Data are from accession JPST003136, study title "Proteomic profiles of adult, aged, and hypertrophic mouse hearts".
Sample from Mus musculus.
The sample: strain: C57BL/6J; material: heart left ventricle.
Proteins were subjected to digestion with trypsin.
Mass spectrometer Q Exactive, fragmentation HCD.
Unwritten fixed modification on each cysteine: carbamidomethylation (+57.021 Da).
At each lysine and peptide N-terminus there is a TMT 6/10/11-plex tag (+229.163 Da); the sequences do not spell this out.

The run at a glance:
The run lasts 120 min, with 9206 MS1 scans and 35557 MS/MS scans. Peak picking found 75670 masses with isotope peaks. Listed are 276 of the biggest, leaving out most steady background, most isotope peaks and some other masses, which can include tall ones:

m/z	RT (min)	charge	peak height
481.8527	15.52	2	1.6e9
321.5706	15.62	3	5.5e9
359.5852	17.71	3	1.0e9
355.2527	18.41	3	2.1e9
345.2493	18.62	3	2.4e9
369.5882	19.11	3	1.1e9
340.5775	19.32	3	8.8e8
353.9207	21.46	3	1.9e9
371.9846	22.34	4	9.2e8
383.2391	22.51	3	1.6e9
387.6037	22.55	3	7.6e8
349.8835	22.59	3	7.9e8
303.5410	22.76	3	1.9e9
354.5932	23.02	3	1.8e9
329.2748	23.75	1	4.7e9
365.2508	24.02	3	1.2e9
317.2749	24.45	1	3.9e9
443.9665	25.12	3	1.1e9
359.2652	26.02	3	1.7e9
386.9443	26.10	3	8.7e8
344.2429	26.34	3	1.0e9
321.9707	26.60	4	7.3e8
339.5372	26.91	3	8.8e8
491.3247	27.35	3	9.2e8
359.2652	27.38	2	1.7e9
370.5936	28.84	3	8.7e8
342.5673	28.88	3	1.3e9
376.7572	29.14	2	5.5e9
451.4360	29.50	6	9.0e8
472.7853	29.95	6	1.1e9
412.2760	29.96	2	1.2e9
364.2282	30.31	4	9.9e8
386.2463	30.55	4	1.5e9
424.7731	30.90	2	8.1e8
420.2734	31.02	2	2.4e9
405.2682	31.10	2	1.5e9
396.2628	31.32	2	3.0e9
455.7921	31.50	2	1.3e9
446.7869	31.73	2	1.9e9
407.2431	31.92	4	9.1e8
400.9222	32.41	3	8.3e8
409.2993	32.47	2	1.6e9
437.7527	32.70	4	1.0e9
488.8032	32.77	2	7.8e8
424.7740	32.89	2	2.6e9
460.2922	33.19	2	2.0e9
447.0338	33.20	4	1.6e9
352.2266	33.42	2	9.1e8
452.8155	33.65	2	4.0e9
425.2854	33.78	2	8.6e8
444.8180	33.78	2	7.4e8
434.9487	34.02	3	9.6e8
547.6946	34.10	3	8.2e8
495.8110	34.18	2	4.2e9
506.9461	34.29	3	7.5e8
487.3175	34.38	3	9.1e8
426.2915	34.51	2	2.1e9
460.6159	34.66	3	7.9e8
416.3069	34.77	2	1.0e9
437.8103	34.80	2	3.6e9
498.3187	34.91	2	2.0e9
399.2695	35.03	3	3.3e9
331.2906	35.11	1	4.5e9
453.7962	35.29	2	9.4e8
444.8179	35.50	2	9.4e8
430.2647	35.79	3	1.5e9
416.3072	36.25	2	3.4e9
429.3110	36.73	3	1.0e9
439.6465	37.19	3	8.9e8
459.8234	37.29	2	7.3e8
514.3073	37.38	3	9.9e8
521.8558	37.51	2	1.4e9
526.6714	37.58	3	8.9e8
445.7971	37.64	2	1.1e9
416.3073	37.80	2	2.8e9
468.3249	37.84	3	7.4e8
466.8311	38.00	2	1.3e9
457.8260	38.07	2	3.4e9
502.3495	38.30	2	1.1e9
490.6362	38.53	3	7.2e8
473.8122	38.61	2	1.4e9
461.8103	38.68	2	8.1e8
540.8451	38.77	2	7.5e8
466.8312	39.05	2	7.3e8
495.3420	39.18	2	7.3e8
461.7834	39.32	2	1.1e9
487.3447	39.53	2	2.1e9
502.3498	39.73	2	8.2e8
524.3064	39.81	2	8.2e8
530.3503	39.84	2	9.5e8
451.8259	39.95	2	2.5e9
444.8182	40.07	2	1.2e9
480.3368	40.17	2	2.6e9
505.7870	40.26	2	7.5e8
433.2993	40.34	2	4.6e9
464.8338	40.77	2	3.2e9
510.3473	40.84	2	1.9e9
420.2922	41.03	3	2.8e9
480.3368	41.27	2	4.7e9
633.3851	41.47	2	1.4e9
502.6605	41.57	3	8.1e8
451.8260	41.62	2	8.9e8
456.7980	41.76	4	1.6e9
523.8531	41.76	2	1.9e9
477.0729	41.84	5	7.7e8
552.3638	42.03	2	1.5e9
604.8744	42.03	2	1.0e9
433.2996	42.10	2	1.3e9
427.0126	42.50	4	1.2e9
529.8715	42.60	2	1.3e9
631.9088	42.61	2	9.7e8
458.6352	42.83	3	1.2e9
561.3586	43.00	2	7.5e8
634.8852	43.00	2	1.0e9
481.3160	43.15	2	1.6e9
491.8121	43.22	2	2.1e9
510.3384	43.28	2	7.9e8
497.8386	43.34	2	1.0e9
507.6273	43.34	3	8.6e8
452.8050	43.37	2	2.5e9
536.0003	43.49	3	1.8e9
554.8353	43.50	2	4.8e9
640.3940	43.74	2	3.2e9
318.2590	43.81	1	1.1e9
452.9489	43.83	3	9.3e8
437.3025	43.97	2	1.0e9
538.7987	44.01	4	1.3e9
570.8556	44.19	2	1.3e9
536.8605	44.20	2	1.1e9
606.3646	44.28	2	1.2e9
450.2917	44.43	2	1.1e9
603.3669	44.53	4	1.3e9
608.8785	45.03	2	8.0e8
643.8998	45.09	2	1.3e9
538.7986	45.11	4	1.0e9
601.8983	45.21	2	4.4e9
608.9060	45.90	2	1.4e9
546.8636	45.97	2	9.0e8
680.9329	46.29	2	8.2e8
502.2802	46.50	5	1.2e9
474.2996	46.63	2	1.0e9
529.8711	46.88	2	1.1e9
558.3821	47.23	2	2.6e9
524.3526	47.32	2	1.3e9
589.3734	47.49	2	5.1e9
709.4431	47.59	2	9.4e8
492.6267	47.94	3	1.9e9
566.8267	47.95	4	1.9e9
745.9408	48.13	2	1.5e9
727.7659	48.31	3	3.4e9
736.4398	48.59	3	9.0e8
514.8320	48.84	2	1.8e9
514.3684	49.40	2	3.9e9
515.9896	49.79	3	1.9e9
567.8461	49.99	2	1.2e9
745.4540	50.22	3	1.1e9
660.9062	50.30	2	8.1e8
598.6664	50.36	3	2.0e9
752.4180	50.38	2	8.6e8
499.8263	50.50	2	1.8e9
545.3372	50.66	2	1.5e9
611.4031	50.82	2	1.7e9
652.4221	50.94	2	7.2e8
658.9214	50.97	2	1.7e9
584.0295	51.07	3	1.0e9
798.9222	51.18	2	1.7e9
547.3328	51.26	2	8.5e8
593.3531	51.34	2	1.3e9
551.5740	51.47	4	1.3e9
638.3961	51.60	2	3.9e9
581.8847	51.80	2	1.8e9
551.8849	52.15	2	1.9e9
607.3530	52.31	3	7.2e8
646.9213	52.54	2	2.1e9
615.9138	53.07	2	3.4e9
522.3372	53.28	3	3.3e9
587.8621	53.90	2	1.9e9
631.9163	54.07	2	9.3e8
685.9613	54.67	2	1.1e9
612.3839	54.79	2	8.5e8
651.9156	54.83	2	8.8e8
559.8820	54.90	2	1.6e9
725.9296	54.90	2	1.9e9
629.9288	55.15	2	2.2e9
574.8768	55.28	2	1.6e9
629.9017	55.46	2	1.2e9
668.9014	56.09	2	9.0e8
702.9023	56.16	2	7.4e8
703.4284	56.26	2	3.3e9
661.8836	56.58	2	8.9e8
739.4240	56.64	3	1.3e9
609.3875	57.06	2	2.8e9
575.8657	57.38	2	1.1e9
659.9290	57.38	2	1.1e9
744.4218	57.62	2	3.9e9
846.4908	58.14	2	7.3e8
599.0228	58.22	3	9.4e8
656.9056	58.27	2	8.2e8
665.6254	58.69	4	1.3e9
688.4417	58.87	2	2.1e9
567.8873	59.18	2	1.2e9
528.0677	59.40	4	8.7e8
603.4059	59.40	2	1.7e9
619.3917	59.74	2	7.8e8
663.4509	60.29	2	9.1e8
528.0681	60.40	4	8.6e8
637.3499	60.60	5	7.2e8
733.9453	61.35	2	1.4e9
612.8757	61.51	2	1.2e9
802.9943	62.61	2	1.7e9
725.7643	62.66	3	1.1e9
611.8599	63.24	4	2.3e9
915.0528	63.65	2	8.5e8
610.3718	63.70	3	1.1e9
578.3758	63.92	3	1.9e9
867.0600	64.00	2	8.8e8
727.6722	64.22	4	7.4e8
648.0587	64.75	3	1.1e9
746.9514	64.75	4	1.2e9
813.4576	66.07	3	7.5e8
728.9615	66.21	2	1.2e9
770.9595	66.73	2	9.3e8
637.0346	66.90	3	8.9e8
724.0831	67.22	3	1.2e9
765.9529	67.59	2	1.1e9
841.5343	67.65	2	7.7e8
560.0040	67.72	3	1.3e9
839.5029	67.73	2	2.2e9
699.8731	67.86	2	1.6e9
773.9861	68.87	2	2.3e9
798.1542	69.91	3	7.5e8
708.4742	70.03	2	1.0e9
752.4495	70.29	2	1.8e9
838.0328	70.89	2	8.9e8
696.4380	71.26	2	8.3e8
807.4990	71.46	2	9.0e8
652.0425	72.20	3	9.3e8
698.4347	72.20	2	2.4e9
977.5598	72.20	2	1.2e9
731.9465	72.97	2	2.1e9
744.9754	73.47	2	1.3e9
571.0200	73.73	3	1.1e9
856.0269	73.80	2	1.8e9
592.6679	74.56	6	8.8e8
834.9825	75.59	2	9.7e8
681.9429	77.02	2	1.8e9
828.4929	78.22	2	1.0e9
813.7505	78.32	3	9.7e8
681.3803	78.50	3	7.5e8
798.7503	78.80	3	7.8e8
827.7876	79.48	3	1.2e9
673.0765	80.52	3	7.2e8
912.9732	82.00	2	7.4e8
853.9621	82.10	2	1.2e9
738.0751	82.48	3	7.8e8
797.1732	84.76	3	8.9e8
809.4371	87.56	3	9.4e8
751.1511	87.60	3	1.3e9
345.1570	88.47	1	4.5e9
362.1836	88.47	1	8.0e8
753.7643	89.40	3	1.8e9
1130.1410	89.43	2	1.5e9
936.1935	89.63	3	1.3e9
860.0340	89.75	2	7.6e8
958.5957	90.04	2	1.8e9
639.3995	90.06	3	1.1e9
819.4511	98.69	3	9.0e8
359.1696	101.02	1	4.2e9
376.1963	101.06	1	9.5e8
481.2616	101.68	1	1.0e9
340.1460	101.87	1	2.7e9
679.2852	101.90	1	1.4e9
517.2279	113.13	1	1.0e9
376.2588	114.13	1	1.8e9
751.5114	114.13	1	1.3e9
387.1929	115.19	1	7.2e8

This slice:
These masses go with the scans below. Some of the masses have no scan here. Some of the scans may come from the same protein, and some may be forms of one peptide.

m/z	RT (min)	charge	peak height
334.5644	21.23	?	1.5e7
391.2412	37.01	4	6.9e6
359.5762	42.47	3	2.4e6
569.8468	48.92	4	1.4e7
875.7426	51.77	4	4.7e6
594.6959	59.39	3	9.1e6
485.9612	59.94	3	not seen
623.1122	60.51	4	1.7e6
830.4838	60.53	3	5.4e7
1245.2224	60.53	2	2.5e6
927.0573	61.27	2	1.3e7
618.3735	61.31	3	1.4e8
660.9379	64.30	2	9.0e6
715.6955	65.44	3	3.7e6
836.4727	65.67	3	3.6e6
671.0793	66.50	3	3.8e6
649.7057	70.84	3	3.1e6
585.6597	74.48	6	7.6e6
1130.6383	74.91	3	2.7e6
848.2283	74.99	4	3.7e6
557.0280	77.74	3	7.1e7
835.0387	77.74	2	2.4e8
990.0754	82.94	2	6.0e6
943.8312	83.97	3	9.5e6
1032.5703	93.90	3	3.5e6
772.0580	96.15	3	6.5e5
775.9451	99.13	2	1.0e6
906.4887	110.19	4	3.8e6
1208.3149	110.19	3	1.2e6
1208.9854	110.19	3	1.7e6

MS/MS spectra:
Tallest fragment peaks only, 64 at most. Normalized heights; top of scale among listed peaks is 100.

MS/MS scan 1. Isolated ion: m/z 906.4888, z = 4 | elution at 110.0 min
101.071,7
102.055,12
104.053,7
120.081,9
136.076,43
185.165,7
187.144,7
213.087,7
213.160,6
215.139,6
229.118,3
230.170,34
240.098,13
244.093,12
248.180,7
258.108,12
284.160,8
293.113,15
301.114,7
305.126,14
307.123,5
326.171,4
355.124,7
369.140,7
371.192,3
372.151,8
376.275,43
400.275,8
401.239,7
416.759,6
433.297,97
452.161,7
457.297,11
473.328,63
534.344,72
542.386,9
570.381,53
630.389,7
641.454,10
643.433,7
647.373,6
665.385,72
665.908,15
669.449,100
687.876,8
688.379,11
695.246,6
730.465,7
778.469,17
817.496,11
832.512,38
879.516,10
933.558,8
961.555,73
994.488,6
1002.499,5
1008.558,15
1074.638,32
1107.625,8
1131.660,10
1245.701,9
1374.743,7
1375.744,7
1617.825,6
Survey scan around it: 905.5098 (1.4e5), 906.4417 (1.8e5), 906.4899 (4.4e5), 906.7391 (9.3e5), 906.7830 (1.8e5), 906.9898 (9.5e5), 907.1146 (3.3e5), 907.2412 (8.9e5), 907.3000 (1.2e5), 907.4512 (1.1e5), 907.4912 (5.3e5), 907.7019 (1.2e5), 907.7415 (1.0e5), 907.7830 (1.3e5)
Shortlist:
  GLGLVYELGNEQDQQELVSTLVETLMTGK (99%)
Fragment ions:
- y1, 376.28
- y2, 433.30
- y3, 534.34
- y4, 665.39
- y5, 778.47
- y6, 879.52
- y7, 1008.56
- y8, 1107.63
- b2, 400.28
- b3, 457.30
- b4, 570.38
- b5, 669.45
- b6, 832.51
- b7, 961.56
- b8, 1074.64
- b9, 1131.66
- b10, 1245.70
- b11, 1374.74
- b13, 1617.83
- y4-H2O, 647.37
- a4, 542.39
- a5, 641.45
- a7, 933.56
- internal-LV-CO, 185.17
- internal-TL-CO, 187.14
- internal-LV, 213.16
- internal-TL, 215.14
- internal-VE, 229.12
- internal-EQ-H2O, 240.10
- internal-NE, 244.09
- internal-EQ, 258.11
- internal-YE, 293.11
- internal-GNE, 301.11
- internal-QEL, 371.19
- internal-NEQ, 372.15
- internal-LVST, 401.24
- imm(Q), 101.07
- imm(E), 102.06
- imm(M), 104.05
- imm(Y), 136.08
- whole tag, 230.17
- b11 M+1, 1375.74

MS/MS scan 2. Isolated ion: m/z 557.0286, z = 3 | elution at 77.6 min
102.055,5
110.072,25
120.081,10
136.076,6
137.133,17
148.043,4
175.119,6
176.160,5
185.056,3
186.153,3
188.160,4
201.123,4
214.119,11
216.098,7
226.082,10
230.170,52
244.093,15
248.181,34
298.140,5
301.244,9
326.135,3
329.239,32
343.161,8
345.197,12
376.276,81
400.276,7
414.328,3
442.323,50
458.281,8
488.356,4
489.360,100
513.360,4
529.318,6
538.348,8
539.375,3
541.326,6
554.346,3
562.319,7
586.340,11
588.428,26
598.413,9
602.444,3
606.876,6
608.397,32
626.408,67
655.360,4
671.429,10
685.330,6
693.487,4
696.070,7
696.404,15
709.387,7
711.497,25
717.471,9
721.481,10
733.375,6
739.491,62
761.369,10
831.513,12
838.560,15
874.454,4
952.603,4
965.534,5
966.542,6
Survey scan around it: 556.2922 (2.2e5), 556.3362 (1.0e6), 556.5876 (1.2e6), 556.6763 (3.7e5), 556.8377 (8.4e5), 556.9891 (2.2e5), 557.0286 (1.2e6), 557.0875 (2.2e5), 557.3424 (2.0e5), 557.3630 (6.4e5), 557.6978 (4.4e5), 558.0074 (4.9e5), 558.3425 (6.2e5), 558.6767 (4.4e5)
Shortlist:
  VLPSIVNEVLK (99%)
Fragment ions:
- y1, 376.28
- y2, 489.36
- y3, 588.43
- y4, 717.47
- y5, 831.51
- b1, 329.24
- b2, 442.32
- b3, 539.38
- b4, 626.41
- b5, 739.49
- b6, 838.56
- b7, 952.60
- b4-H2O, 608.40
- b5-H2O, 721.48
- a1, 301.24
- a2, 414.33
- a4, 598.41
- a5, 711.50
- internal-SI, 201.12
- internal-VN, 214.12
- internal-NE-CO, 216.10
- internal-NE-H2O, 226.08
- internal-NE, 244.09
- internal-VNE, 343.16
- imm(E), 102.06
- whole tag, 230.17

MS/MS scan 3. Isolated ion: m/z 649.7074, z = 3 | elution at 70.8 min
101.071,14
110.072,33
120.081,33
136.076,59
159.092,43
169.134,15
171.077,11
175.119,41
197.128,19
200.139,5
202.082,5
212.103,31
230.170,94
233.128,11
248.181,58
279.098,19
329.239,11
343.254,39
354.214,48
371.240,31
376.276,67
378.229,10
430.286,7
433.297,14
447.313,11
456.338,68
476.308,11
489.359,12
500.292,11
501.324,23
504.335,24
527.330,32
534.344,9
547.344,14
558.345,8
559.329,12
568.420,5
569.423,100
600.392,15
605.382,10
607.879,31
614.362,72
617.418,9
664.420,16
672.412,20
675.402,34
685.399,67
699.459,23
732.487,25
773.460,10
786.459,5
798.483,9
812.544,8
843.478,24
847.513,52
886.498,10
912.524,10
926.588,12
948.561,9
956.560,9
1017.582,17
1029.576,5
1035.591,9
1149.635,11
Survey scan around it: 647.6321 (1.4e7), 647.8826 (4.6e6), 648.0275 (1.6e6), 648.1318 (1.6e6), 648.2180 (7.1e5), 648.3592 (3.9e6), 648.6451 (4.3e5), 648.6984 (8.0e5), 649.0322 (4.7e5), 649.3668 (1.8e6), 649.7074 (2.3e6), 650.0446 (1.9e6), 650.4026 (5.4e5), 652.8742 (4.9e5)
Shortlist:
  LLIYDTSNLASGVPVR (99%)
Fragment ions:
- y1, 175.12
- y3, 371.24
- y5, 527.33
- y6, 614.36
- y7, 685.40
- y8, 798.48
- y9, 912.52
- b1, 343.25
- b2, 456.34
- b3, 569.42
- b4, 732.49
- b5, 847.51
- b6, 948.56
- b7, 1035.59
- b8, 1149.64
- y3-NH3, 354.21
- b7-H2O, 1017.58
- internal-VP-CO, 169.13
- internal-VP, 197.13
- internal-SN, 202.08
- internal-YD, 279.10
- imm(Y), 136.08
- whole tag, 230.17

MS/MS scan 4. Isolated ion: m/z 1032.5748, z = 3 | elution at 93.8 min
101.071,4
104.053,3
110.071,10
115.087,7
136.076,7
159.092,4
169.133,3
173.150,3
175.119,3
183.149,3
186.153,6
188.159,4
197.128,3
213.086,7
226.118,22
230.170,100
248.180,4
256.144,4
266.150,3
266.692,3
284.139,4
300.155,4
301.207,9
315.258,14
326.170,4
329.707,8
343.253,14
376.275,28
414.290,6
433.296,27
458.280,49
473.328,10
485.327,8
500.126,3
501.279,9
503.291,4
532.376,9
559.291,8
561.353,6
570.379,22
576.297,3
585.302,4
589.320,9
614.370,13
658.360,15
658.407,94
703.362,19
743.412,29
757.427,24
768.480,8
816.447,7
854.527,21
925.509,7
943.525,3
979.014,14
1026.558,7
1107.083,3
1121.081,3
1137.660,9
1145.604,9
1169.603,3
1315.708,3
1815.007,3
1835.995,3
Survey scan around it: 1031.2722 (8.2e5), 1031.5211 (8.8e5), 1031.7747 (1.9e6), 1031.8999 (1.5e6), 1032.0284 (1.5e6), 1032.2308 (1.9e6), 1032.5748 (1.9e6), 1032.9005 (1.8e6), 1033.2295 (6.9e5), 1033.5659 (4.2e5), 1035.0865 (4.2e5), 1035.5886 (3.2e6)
Shortlist:
  ALAEEPQNSLPDIIIWMLQGDKR (90%)
Fragment ions:
- y1, 175.12
- y2, 532.38
- y2^2, 266.69
- b1, 301.21
- b2, 414.29
- b3, 485.33
- b4, 614.37
- b5, 743.41
- b9, 1169.60
- precursor-H2O^3, 1026.56
- imm(Q), 101.07
- imm(M), 104.05
- imm(W), 159.09
- whole tag, 230.17

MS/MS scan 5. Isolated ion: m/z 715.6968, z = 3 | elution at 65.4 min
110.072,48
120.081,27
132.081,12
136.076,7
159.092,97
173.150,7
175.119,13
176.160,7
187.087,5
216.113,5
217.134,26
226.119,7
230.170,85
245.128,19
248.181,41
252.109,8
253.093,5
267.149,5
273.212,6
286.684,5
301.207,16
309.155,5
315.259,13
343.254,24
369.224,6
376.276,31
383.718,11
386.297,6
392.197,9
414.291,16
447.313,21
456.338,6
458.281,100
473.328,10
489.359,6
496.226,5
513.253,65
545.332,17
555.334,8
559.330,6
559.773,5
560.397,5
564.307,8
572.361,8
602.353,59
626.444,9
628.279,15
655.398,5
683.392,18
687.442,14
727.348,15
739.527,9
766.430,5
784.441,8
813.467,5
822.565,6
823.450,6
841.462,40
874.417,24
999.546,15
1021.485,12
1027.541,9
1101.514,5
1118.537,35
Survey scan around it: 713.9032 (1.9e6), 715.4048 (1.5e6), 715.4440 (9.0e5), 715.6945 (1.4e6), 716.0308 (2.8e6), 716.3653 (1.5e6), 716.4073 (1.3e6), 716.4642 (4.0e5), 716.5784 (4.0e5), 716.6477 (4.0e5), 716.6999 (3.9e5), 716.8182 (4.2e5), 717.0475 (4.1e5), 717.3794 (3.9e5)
Shortlist:
  IDPQTGWPFFVDHNSR (99%)
Fragment ions:
- y1, 175.12
- y4, 513.25
- y5, 628.28
- y6, 727.35
- y7, 874.42
- y8, 1021.49
- y9, 1118.54
- y9^2, 559.77
- b1, 343.25
- b2, 458.28
- b3, 555.33
- b4, 683.39
- b5, 784.44
- b6, 841.46
- b7, 1027.54
- y4-NH3, 496.23
- y9-NH3, 1101.51
- b5-H2O, 766.43
- b6-H2O, 823.45
- a1, 315.26
- a4, 655.40
- a6, 813.47
- a7, 999.55
- internal-PF-CO, 217.13
- internal-PQ, 226.12
- internal-PF, 245.13
- internal-HN, 252.11
- internal-DH, 253.09
- internal-PFF, 392.20
- imm(H), 110.07
- imm(F), 120.08
- imm(W), 159.09
- whole tag, 230.17

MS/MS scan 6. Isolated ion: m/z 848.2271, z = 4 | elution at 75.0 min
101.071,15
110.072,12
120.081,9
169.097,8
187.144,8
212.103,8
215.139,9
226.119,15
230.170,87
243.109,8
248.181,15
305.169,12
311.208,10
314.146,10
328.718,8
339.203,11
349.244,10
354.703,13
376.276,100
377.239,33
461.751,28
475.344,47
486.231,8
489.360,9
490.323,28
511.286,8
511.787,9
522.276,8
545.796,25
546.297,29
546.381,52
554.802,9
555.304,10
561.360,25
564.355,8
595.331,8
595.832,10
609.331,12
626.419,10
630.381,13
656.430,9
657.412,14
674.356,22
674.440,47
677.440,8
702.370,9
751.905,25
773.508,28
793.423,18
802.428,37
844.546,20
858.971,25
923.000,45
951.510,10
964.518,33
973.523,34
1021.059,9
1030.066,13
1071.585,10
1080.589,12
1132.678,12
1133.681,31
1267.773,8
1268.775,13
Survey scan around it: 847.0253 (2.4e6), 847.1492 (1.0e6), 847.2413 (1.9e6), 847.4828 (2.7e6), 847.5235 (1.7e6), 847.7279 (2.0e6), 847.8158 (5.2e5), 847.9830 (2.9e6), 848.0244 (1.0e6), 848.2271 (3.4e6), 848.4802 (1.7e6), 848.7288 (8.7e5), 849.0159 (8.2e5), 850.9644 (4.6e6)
Shortlist:
  SLEDALNRTSSVTLQTITAQNAAVQAVK as its M+2 isotope (95%)
Fragment ions:
- y1, 376.28
- y2, 475.34
- y3, 546.38
- y4, 674.44
- y5, 773.51
- y6, 844.55
- b4, 674.36
- b11^2, 702.37
- b12^2, 751.91
- b13^2, 802.43
- b14^2, 858.97
- b15^2, 923.00
- b16^2, 973.52
- b17^2, 1030.07
- b18^2, 1080.59
- y4-H2O, 656.43
- y4-NH3, 657.41
- b13-H2O^2, 793.42
- b16-H2O^2, 964.52
- b17-H2O^2, 1021.06
- b18-H2O^2, 1071.59
- internal-TL-CO, 187.14
- internal-TL, 215.14
- internal-QN, 243.11
- internal-AQN, 314.15
- imm(Q), 101.07
- whole tag, 230.17

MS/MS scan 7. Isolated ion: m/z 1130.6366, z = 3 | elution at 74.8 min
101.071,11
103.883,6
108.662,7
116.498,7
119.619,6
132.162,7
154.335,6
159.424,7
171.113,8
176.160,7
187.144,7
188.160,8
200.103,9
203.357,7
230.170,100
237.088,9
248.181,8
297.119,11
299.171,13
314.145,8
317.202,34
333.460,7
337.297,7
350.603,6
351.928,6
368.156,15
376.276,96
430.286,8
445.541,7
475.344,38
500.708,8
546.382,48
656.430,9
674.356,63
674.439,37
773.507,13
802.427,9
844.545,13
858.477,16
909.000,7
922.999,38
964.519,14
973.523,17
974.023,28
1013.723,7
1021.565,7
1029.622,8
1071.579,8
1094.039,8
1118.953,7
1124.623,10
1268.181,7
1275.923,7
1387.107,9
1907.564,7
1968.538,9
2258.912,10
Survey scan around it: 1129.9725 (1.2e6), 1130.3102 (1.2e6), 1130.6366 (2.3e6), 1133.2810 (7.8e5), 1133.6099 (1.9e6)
Shortlist:
  SLEDALNRTSSVTLQTITAQNAAVQAVK as its M+2 isotope (98%)
Fragment ions:
- y1, 376.28
- y2, 475.34
- y3, 546.38
- y4, 674.44
- y5, 773.51
- y6, 844.55
- y8, 1029.62
- b1, 317.20
- b2, 430.29
- b4, 674.36
- b6, 858.48
- b13^2, 802.43
- b15^2, 923.00
- b16^2, 973.52
- y4-H2O, 656.43
- b16-H2O^2, 964.52
- b18-H2O^2, 1071.58
- internal-AV, 171.11
- internal-AQ, 200.10
- internal-ALN, 299.17
- internal-AQN, 314.15
- imm(Q), 101.07
- whole tag, 230.17
- b16^2 M+1, 974.02

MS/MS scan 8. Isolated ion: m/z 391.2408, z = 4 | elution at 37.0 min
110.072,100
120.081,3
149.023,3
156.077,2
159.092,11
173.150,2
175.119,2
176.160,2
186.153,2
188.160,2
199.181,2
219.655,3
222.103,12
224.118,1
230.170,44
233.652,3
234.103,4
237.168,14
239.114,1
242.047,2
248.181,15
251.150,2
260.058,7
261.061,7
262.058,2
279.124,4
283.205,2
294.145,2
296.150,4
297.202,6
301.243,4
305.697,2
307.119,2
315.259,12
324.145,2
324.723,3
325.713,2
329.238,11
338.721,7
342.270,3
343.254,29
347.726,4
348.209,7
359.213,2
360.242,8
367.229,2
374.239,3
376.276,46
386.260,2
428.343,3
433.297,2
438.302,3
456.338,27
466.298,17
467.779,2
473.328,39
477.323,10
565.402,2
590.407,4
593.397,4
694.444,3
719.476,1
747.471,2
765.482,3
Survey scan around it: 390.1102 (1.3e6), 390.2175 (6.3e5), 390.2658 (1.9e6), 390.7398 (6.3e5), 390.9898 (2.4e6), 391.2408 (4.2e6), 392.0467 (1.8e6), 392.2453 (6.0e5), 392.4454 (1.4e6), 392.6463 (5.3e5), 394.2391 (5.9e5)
Shortlist: no confident match

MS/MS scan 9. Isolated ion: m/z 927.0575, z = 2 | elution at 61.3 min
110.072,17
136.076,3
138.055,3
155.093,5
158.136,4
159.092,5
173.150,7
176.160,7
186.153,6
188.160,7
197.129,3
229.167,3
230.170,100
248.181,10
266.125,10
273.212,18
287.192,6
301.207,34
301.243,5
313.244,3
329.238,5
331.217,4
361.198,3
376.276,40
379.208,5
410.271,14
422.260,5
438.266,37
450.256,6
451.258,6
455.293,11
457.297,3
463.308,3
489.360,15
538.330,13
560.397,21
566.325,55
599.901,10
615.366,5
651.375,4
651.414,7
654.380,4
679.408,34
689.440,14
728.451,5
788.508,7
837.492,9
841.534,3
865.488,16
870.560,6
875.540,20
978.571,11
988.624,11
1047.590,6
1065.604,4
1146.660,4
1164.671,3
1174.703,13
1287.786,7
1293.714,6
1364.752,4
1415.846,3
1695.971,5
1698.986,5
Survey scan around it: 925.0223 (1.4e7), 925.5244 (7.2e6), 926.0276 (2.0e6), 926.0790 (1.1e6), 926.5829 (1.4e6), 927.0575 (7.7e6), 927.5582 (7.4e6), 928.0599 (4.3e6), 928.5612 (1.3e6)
Shortlist:
  AHQLWLSVEALK (99%)
Fragment ions:
- y1, 376.28
- y2, 489.36
- y3, 560.40
- y4, 689.44
- y5, 788.51
- y6, 875.54
- y7, 988.62
- y8, 1174.70
- y9, 1287.79
- y10, 1415.85
- b1, 301.21
- b2, 438.27
- b3, 566.33
- b4, 679.41
- b5, 865.49
- b6, 978.57
- b7, 1065.60
- b8, 1164.67
- b9, 1293.71
- b10, 1364.75
- b7-H2O, 1047.59
- b8-H2O, 1146.66
- a1, 273.21
- a2, 410.27
- a3, 538.33
- a4, 651.41
- a5, 837.49
- internal-HQ, 266.13
- internal-HQL, 379.21
- imm(H), 110.07
- imm(W), 159.09
- whole tag, 230.17

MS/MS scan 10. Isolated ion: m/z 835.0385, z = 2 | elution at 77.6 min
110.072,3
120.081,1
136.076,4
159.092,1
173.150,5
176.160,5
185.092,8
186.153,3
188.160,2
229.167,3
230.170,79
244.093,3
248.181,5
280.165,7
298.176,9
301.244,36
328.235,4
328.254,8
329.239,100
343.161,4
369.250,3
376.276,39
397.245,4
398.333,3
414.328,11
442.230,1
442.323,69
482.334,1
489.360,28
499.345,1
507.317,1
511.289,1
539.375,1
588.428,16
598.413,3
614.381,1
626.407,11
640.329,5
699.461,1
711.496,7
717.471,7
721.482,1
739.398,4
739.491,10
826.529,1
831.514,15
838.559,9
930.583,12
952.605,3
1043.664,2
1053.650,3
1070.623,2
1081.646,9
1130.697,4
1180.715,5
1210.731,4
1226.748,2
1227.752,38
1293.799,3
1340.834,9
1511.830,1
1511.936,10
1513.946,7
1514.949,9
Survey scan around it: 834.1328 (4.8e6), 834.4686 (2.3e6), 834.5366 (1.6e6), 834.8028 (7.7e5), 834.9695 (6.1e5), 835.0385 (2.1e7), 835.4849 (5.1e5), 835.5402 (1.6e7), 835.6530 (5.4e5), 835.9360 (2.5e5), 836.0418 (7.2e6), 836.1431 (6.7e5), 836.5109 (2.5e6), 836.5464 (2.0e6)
Same neutral mass as scan 2, at another charge and at about the same time. Recurring here: scan 2's b5, b6, b7, y1, y2, y3, y4 and y5.
Shortlist:
  VLPSIVNEVLK (99%)
Fragment ions:
- y1, 376.28
- y2, 489.36
- y3, 588.43
- y4, 717.47
- y5, 831.51
- y6, 930.58
- y7, 1043.66
- y8, 1130.70
- y9, 1227.75
- y9^2, 614.38
- y10, 1340.83
- b1, 329.24
- b2, 442.32
- b3, 539.38
- b4, 626.41
- b5, 739.49
- b6, 838.56
- b7, 952.61
- b8, 1081.65
- b9, 1180.72
- b10, 1293.80
- y4-H2O, 699.46
- y9-NH3, 1210.73
- b5-H2O, 721.48
- a1, 301.24
- a2, 414.33
- a4, 598.41
- a5, 711.50
- a8, 1053.65
- precursor-NH3^2, 826.53
- internal-PS, 185.09
- internal-NE, 244.09
- internal-LPS-H2O, 280.17
- internal-LPS, 298.18
- internal-VNE, 343.16
- internal-PSIV, 397.25
- internal-VNEV, 442.23
- internal-PSIVN, 511.29
- internal-PSIVNE, 640.33
- whole tag, 230.17

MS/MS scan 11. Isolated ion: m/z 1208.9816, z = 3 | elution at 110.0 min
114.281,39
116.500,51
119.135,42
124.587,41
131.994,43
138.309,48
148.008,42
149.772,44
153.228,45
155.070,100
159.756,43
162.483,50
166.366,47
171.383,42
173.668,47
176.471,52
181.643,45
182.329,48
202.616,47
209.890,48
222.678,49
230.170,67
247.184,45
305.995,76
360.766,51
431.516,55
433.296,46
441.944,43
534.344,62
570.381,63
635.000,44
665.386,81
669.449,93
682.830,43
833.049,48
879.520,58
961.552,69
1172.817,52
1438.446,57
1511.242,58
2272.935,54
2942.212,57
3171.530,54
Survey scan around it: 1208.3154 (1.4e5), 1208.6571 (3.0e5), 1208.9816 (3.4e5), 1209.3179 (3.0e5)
Shortlist:
  GLGLVYELGNEQDQQELVSTLVETLMTGK as its M+2 isotope (60%)
  GLGLVYELGN[+0.9840]EQDQQELVSTLVETLMTGK as its M+1 isotope (20%)
  other (20%)
Fragment ions (best match):
- y2, 433.30
- y3, 534.34
- y4, 665.39
- y6, 879.52
- b4, 570.38
- b5, 669.45
- b7, 961.55
- whole tag, 230.17

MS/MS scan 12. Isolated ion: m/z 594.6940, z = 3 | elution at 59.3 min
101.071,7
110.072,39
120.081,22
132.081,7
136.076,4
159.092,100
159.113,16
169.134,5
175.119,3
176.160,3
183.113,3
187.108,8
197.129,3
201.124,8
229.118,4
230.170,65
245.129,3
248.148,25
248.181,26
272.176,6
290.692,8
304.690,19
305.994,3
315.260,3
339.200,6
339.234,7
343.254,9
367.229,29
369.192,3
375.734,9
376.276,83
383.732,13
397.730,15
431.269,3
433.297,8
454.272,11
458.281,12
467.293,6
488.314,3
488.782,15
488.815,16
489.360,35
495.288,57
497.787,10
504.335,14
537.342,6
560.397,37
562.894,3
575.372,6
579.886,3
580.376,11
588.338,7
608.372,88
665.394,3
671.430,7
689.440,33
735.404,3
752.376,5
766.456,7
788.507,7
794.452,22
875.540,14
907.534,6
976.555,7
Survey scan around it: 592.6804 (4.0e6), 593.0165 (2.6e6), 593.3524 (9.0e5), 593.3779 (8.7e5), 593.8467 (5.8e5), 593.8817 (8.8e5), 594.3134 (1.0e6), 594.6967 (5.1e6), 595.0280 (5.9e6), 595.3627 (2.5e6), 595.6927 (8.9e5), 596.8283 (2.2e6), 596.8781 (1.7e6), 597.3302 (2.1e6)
Against scan 9, the neutral mass is about 71.04 Da lighter. The peaks in common include that scan's y1, y2, y3, y4, y5 and y6. Shifted by that mass: scan 9's b2 to 367.23 (b1 here), b3 to 495.29 (b2 here), b4 to 608.37 (b3 here), b5 to 794.45 (b4 here), b6 to 907.53 (b5 here).
Shortlist:
  HQLWLSVEALK (99%)
Fragment ions:
- y1, 376.28
- y2, 489.36
- y3, 560.40
- y4, 689.44
- y5, 788.51
- y6, 875.54
- b1, 367.23
- b2, 495.29
- b2^2, 248.15
- b3, 608.37
- b3^2, 304.69
- b4, 794.45
- b4^2, 397.73
- b5, 907.53
- b5^2, 454.27
- b6^2, 497.79
- y4-H2O, 671.43
- b6-H2O, 976.56
- b6-H2O^2, 488.78
- a1, 339.23
- a2, 467.29
- a3, 580.38
- a4, 766.46
- internal-SV-CO, 159.11
- internal-LS-H2O, 183.11
- internal-SV, 187.11
- internal-LS, 201.12
- internal-VE, 229.12
- imm(Q), 101.07
- imm(H), 110.07
- imm(W), 159.09
- whole tag, 230.17

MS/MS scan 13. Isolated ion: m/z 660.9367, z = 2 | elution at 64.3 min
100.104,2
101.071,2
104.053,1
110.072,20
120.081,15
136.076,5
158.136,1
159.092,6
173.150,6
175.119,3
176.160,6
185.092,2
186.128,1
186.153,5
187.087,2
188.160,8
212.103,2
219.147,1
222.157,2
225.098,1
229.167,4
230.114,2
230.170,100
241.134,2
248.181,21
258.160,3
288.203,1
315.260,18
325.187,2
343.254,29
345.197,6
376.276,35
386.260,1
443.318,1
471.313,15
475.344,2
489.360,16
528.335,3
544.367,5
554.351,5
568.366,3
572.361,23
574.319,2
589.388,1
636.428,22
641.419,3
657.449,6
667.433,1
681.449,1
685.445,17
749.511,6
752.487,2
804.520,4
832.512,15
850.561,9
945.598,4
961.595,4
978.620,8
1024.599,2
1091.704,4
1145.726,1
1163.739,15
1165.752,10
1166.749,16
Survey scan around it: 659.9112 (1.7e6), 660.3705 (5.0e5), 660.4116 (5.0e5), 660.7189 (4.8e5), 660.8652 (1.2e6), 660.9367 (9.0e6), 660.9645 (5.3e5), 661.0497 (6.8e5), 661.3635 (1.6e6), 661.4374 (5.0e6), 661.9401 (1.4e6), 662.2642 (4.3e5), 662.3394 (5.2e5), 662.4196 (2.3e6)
Shortlist:
  LQTIFLK (99%)
Fragment ions:
- y1, 376.28
- y2, 489.36
- y3, 636.43
- y4, 749.51
- y5, 850.56
- y6, 978.62
- b1, 343.25
- b2, 471.31
- b3, 572.36
- b4, 685.45
- b5, 832.51
- b6, 945.60
- y6-NH3, 961.60
- b3-H2O, 554.35
- b4-H2O, 667.43
- a1, 315.26
- a2, 443.32
- a3, 544.37
- a4, 657.45
- a5, 804.52
- internal-QT-H2O, 212.10
- internal-QT, 230.11
- imm(Q), 101.07
- imm(F), 120.08
- whole tag, 230.17

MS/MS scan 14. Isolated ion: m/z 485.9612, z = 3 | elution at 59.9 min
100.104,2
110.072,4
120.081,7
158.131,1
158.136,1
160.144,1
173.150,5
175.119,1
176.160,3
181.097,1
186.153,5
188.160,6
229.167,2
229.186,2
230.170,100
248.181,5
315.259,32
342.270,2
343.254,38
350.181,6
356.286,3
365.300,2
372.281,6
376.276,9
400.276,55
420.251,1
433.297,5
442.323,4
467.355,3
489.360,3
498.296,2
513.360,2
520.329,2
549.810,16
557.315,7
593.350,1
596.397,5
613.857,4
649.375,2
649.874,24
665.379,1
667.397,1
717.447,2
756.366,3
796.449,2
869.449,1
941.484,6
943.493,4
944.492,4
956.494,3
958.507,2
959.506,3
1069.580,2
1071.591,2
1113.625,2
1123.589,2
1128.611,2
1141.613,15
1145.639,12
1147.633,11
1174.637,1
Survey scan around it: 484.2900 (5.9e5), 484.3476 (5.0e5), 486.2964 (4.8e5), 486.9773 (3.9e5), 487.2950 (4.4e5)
Shortlist:
  LVAFYQEK (55%)
  other (45%)
Fragment ions:
- y1, 376.28
- y4, 796.45
- y5, 943.49
- y7, 1113.63
- y7^2, 557.32
- b1, 343.25
- b2, 442.32
- b3, 513.36
- a1, 315.26
- imm(F), 120.08
- whole tag, 230.17
- y5 M+1, 944.49

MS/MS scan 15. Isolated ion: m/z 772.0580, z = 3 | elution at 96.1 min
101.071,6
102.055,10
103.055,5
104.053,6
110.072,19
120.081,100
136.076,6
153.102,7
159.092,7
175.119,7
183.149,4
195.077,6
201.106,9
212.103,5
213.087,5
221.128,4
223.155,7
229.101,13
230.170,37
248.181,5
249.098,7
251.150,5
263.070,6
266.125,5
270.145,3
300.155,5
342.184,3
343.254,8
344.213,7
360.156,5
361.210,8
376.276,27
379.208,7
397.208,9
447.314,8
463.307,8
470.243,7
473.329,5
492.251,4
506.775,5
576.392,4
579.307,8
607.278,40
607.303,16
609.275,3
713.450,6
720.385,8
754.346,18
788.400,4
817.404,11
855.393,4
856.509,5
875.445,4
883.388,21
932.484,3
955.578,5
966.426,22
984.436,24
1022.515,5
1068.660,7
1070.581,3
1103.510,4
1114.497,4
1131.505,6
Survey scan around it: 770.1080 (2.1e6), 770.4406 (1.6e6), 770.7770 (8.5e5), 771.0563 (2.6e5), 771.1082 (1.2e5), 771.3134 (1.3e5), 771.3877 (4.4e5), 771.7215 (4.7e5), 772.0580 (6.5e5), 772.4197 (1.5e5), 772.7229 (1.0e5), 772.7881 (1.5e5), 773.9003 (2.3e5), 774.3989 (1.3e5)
Shortlist:
  NPNFDVCTLFMEVMLPR as its M+2 isotope (30%)
  other (70%)
Fragment ions:
- y1, 175.12
- y7, 875.45
- y8, 1022.52
- b1, 344.21
- b5, 817.40
- internal-MLP, 342.18
- internal-MEV, 360.16
- imm(E), 102.06
- imm(M), 104.05
- imm(F), 120.08
- whole tag, 230.17

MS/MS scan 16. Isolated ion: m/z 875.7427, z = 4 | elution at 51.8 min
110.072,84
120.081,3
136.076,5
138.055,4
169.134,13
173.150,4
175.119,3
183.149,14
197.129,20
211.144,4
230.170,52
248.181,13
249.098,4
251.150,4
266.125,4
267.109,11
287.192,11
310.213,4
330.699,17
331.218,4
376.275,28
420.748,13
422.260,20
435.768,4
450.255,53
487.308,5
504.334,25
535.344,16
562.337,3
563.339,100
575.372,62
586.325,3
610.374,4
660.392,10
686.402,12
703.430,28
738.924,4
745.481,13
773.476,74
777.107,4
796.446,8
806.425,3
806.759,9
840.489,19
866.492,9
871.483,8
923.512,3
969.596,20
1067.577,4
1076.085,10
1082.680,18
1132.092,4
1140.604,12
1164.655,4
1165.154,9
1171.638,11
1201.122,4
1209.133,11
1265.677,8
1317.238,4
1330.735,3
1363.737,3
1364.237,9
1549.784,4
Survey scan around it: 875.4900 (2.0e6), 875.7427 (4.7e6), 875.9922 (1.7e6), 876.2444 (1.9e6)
Shortlist:
  GYIPIPVIHEQNITRPAAQPSFHQAQK as its M+1 isotope (99%)
Fragment ions:
- y1, 376.28
- y2, 504.33
- y3, 575.37
- y4, 703.43
- y5, 840.49
- y5^2, 420.75
- y8, 1171.64
- y8^2, 586.33
- y17^2, 1076.09
- y18^2, 1140.60
- y19^2, 1209.13
- y19^3, 806.43
- y20^2, 1265.68
- y22^2, 1363.74
- b1, 287.19
- b2, 450.26
- b3, 563.34
- b4, 660.39
- b5, 773.48
- b7, 969.60
- b8, 1082.68
- b9^2, 610.37
- b11^2, 738.92
- b19^2, 1164.66
- y2-NH3, 487.31
- y4-NH3, 686.40
- y17-NH3^2, 1067.58
- y18-NH3^2, 1132.09
- a2, 422.26
- a3, 535.34
- a5, 745.48
- internal-PV-CO, 169.13
- internal-IP-CO, 183.15
- internal-PV, 197.13
- internal-IP, 211.14
- internal-HE-H2O, 249.10
- internal-IH, 251.15
- internal-HQ, 266.13
- internal-HE, 267.11
- internal-IPV, 310.21
- imm(H), 110.07
- imm(F), 120.08
- imm(Y), 136.08
- whole tag, 230.17
- y19^3 M+1, 806.76
- b19^2 M+1, 1165.15
- y22^2 M+1, 1364.24

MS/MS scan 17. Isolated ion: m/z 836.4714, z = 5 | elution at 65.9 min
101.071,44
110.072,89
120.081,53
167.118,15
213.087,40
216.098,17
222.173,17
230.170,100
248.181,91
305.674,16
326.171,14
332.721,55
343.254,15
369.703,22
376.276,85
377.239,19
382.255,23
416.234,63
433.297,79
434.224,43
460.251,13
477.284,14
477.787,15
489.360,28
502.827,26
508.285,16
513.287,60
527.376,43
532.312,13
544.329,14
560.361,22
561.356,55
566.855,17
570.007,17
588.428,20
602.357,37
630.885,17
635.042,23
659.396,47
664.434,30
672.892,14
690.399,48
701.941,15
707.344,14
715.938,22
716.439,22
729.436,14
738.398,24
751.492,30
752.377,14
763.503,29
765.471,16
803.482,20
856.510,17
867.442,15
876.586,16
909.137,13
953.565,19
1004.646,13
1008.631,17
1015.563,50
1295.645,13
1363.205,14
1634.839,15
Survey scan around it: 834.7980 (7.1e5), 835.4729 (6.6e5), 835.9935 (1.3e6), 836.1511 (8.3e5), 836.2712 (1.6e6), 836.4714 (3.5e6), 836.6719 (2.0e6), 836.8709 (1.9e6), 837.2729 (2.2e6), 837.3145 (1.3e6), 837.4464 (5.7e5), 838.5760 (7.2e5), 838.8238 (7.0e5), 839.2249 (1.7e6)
Shortlist:
  LALHVLQQQGLVPEHVESRPLYSPLQPDIEQGK as its M+1 isotope (98%)
Fragment ions:
- y1, 376.28
- y2, 433.30
- y3, 561.36
- y4, 690.40
- y5, 803.48
- y7, 1015.56
- y7^2, 508.29
- b1, 343.25
- b3, 527.38
- b4, 664.43
- b4^2, 332.72
- b5, 763.50
- b5^2, 382.26
- b6, 876.59
- b7, 1004.65
- b7^2, 502.83
- b8^2, 566.86
- b9^2, 630.89
- b10^2, 659.40
- b11^2, 715.94
- b12^2, 765.47
- y3-NH3, 544.33
- internal-PD, 213.09
- internal-VPE, 326.17
- imm(Q), 101.07
- imm(H), 110.07
- whole tag, 230.17
- b11^2 M+1, 716.44

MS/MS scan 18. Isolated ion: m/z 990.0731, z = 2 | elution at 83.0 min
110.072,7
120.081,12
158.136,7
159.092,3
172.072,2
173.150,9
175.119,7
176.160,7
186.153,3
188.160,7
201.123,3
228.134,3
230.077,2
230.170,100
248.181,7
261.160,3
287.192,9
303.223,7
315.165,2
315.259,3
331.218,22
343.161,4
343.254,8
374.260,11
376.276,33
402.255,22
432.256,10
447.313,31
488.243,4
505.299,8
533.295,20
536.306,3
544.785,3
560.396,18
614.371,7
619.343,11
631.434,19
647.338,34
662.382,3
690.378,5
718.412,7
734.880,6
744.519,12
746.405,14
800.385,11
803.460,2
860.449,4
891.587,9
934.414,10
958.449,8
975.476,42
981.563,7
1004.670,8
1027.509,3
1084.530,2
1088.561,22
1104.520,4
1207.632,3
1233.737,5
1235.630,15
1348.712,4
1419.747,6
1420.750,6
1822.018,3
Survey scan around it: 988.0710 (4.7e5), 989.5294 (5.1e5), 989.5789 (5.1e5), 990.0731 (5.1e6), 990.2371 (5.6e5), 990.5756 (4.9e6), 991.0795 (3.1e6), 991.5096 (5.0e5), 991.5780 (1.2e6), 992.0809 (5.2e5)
Shortlist:
  TAMNVNDLFLAIAK (99%)
Fragment ions:
- y1, 376.28
- y2, 447.31
- y3, 560.40
- y4, 631.43
- y5, 744.52
- y6, 891.59
- y7, 1004.67
- y9, 1233.74
- b1, 331.22
- b2, 402.26
- b3, 533.30
- b4, 647.34
- b5, 746.41
- b6, 860.45
- b7, 975.48
- b8, 1088.56
- b9, 1235.63
- b10, 1348.71
- b11, 1419.75
- b7-NH3, 958.45
- a1, 303.22
- a2, 374.26
- a3, 505.30
- a4, 619.34
- a5, 718.41
- a9, 1207.63
- precursor-NH3^2, 981.56
- internal-ND, 230.08
- internal-LF, 261.16
- internal-NDL, 343.16
- imm(F), 120.08
- whole tag, 230.17
- b11 M+1, 1420.75

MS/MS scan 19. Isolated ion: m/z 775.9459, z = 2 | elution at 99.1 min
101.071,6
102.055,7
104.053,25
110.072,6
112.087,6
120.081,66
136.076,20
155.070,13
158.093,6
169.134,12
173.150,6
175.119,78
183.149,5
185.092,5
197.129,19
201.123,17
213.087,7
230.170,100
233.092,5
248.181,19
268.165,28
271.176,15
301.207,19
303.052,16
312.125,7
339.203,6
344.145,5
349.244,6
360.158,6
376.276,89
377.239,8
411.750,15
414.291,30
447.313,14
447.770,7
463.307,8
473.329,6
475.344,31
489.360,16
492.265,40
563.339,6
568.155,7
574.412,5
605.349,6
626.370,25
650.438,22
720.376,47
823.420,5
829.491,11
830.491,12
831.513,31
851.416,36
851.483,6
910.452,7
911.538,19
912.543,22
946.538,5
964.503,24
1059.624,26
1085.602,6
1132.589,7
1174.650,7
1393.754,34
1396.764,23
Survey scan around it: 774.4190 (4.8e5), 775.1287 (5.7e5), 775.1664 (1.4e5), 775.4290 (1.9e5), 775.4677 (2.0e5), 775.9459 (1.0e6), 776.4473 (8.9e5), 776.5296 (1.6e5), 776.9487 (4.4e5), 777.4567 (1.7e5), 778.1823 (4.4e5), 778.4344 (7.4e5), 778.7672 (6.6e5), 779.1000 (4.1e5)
Shortlist:
  FDIDMLVSLLR (99%)
Fragment ions:
- y1, 175.12
- y7, 831.51
- y8, 946.54
- y9, 1059.62
- y10, 1174.65
- b1, 377.24
- b2, 492.27
- b3, 605.35
- b4, 720.38
- b5, 851.42
- b6, 964.50
- y1-NH3, 158.09
- y2-NH3, 271.18
- b8-H2O, 1132.59
- a1, 349.24
- a5, 823.42
- internal-DID, 344.15
- internal-IDM, 360.16
- imm(M), 104.05
- imm(R-NH3), 112.09
- imm(F), 120.08
- whole tag, 230.17

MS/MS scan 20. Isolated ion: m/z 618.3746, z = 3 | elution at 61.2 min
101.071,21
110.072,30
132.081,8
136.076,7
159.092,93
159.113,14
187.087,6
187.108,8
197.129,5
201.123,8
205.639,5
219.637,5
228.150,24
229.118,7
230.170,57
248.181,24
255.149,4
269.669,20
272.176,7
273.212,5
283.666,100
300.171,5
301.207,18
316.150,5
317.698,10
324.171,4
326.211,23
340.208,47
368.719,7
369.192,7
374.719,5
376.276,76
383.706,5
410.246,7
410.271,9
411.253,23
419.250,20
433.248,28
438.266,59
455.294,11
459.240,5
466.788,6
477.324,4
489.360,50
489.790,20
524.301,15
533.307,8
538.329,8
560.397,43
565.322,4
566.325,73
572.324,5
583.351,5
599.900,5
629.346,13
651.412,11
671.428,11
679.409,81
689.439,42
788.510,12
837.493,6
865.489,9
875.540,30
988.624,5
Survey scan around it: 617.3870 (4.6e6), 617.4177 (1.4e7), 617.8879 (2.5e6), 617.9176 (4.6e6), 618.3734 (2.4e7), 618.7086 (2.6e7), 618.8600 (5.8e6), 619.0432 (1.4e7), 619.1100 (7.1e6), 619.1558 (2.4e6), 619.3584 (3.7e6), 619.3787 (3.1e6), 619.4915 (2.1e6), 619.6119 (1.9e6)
The same neutral mass as scan 9, in a different charge state and at about the same time. Recurring here: that scan's b5, y1, y2, y3, y4, y5, y6 and y7.
Shortlist:
  AHQLWLSVEALK (99%)
Fragment ions:
- y1, 376.28
- y2, 489.36
- y3, 560.40
- y4, 689.44
- y5, 788.51
- y6, 875.54
- y7, 988.62
- b1, 301.21
- b2, 438.27
- b2^2, 219.64
- b3, 566.33
- b3^2, 283.67
- b4, 679.41
- b4^2, 340.21
- b5, 865.49
- b5^2, 433.25
- b6^2, 489.79
- b7^2, 533.31
- y4-H2O, 671.43
- b7-H2O^2, 524.30
- a1, 273.21
- a2, 410.27
- a3, 538.33
- a4, 651.41
- a5, 837.49
- internal-SV-CO, 159.11
- internal-SV, 187.11
- internal-LS, 201.12
- internal-VE, 229.12
- internal-LW-CO, 272.18
- internal-LW, 300.17
- internal-SVE, 316.15
- imm(Q), 101.07
- imm(H), 110.07
- imm(W), 159.09
- whole tag, 230.17

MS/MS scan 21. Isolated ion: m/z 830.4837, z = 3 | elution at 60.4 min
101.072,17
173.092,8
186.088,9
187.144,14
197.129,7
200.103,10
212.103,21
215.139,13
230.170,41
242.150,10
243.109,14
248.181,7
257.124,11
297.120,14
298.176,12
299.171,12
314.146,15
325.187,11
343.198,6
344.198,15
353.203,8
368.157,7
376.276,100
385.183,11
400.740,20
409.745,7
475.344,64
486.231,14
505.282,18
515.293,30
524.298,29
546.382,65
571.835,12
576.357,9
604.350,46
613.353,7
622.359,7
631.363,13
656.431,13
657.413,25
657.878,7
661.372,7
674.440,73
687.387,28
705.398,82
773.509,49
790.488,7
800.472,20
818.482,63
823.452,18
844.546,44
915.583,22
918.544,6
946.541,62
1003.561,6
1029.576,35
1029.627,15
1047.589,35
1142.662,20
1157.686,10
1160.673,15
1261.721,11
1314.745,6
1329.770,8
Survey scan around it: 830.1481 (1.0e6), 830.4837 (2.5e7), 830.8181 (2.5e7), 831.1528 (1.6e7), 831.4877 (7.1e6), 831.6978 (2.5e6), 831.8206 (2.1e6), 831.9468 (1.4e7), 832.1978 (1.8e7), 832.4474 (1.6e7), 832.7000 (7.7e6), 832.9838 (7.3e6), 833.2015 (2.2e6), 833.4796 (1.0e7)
Shortlist:
  TSSVTLQTITAQNAAVQAVK (99%)
Fragment ions:
- y1, 376.28
- y2, 475.34
- y3, 546.38
- y4, 674.44
- y5, 773.51
- y6, 844.55
- y7, 915.58
- y8, 1029.63
- y9, 1157.69
- y11, 1329.77
- b3, 505.28
- b4, 604.35
- b5, 705.40
- b6, 818.48
- b7, 946.54
- b8, 1047.59
- b9, 1160.67
- b10, 1261.72
- y4-H2O, 656.43
- y4-NH3, 657.41
- b5-H2O, 687.39
- b6-H2O, 800.47
- b8-H2O, 1029.58
- b9-H2O, 1142.66
- b11-H2O, 1314.75
- a4, 576.36
- a6, 790.49
- a7, 918.54
- internal-TA, 173.09
- internal-NA, 186.09
- internal-TL-CO, 187.14
- internal-TL-H2O, 197.13
- internal-AQ, 200.10
- internal-TL, 215.14
- internal-LQ, 242.15
- internal-QN, 243.11
- internal-NAA, 257.12
- internal-AVQ, 299.17
- internal-AQN, 314.15
- internal-TLQ-H2O, 325.19
- internal-TLQ, 343.20
- internal-AQNA, 385.18
- imm(Q), 101.07
- whole tag, 230.17

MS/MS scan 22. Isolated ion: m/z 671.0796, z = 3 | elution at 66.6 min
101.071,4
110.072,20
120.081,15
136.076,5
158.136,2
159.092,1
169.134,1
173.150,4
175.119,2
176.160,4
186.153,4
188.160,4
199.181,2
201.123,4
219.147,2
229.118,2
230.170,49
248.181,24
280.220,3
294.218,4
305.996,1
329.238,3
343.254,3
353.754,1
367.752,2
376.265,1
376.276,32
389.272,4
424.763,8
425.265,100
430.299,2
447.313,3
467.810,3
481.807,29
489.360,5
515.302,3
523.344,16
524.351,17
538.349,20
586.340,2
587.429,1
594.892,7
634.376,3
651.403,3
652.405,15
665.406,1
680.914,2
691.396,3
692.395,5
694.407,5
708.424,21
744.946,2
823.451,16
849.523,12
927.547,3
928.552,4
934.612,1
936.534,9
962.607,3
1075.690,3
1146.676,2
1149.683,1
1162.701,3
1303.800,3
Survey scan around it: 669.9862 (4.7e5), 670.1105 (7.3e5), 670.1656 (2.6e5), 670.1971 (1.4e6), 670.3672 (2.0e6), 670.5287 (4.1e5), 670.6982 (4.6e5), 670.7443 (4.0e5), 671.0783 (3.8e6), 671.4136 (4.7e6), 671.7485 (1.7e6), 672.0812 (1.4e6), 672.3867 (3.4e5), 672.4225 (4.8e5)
Shortlist:
  KFDLLLDGQFK (99%)
Fragment ions:
- y1, 376.28
- y2, 523.34
- y3, 651.40
- y4, 708.42
- y5, 823.45
- y6, 936.53
- y8, 1162.70
- b1, 587.43
- b1^2, 294.22
- b2^2, 367.75
- b3, 849.52
- b3^2, 425.27
- b4, 962.61
- b4^2, 481.81
- b5, 1075.69
- b5^2, 538.35
- b6^2, 594.89
- b7, 1303.80
- b7^2, 652.41
- b8^2, 680.91
- b9^2, 744.95
- y3-NH3, 634.38
- y4-NH3, 691.40
- a4, 934.61
- precursor-NH3^3, 665.41
- internal-DL-CO, 201.12
- internal-DL, 229.12
- imm(Q), 101.07
- imm(F), 120.08
- whole tag, 230.17

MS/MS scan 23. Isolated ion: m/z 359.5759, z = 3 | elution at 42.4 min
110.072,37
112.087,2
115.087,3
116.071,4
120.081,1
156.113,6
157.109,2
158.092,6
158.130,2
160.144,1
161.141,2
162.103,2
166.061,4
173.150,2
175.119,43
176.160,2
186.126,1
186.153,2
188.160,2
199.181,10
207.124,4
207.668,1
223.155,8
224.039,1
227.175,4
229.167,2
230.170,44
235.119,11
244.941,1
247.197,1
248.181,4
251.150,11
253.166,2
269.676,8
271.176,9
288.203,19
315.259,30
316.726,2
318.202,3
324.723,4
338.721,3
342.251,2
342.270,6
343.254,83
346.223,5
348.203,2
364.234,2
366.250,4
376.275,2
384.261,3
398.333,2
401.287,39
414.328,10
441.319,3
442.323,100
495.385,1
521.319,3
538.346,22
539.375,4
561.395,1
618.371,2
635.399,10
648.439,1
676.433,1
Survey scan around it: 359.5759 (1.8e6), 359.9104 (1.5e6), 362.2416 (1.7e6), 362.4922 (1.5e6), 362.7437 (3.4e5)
Shortlist:
  IVPHLLR (99%)
Fragment ions:
- y1, 175.12
- y2, 288.20
- y3, 401.29
- y4, 538.35
- y4^2, 269.68
- y5, 635.40
- y5^2, 318.20
- b1, 343.25
- b2, 442.32
- b3, 539.38
- b4, 676.43
- b4^2, 338.72
- y1-H2O, 157.11
- y1-NH3, 158.09
- y2-NH3, 271.18
- y3-NH3, 384.26
- y4-NH3, 521.32
- y5-NH3, 618.37
- a1, 315.26
- a2, 414.33
- a4, 648.44
- internal-LL-CO, 199.18
- internal-PH-CO, 207.12
- internal-HL-CO, 223.16
- internal-LL, 227.18
- internal-PH, 235.12
- internal-HL, 251.15
- internal-PHL, 348.20
- internal-HLL, 364.23
- imm(H), 110.07
- imm(R-NH3), 112.09
- whole tag, 230.17

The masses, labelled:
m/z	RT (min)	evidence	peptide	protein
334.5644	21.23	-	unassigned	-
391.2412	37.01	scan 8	unassigned	-
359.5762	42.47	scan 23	IVPHLLR	Ecpas
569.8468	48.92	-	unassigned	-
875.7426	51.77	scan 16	GYIPIPVIHEQNITRPAAQPSFHQAQK as its M+1 isotope	Bag3
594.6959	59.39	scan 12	HQLWLSVEALK	Immt
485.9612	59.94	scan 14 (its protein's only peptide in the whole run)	LVAFYQEK (uncertain)	Rnf212, if the peptide is right (rests on one peptide)
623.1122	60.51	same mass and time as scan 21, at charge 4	TSSVTLQTITAQNAAVQAVK	Immt
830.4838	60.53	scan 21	TSSVTLQTITAQNAAVQAVK	Immt
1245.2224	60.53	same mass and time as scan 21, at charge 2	TSSVTLQTITAQNAAVQAVK	Immt
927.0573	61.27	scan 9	AHQLWLSVEALK	Immt
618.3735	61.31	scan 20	AHQLWLSVEALK	Immt
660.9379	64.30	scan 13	LQTIFLK	Dysf
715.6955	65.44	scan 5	IDPQTGWPFFVDHNSR	Bag3
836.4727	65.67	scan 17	LALHVLQQQGLVPEHVESRPLYSPLQPDIEQGK as its M+1 isotope	Dysf
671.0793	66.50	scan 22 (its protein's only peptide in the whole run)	KFDLLLDGQFK	Lipt1 (rests on one peptide)
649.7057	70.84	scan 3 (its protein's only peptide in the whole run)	LLIYDTSNLASGVPVR	Ig kappa chain V-VI region NQ2-6.1 (P04945) (rests on one peptide)
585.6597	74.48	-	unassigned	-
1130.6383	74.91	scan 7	SLEDALNRTSSVTLQTITAQNAAVQAVK as its M+2 isotope	Immt
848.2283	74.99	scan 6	SLEDALNRTSSVTLQTITAQNAAVQAVK as its M+2 isotope	Immt
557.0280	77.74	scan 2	VLPSIVNEVLK	Phb2
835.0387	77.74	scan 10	VLPSIVNEVLK	Phb2
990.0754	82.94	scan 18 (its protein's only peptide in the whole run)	TAMNVNDLFLAIAK	Rab5b (rests on one peptide)
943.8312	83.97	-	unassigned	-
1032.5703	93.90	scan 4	ALAEEPQNSLPDIIIWMLQGDKR	Dysf
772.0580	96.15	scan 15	NPNFDVCTLFMEVMLPR as its M+2 isotope (only a guess)	Dysf, if the peptide is right
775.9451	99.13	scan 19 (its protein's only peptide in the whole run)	FDIDMLVSLLR	Malsu1 (rests on one peptide)
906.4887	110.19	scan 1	GLGLVYELGNEQDQQELVSTLVETLMTGK	Ecpas
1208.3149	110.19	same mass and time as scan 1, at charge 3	GLGLVYELGNEQDQQELVSTLVETLMTGK	Ecpas
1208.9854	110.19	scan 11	GLGLVYELGNEQDQQELVSTLVETLMTGK as its M+2 isotope (uncertain)	Ecpas, if the peptide is right

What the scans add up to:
- Scans 1 and 23: 2 peptides of Proteasome adapter and scaffold protein ECM29 (Ecpas, Q6PDI5). These scans cover residues 332-338 and 1003-1031 of its 1840 residues. Scan 11 may belong here too.
- Scans 4, 13 and 17: 3 peptides of Dysferlin (Dysf, Q9ESD7). These scans cover residues 791-813, 841-847 and 1760-1792 of its 2090 residues. Scan 15 may belong here too.
- Scans 5 and 16: 2 peptides of BAG family molecular chaperone regulator 3 (Bag3, Q9JLV1). These scans cover residues 32-47 and 210-236 of its 577 residues.
- Scans 6, 7, 9, 12, 20 and 21: 4 peptides of MICOS complex subunit Mic60 (Immt, Q8CAQ8). These scans cover residues 222-249 and 565-576 of its 757 residues.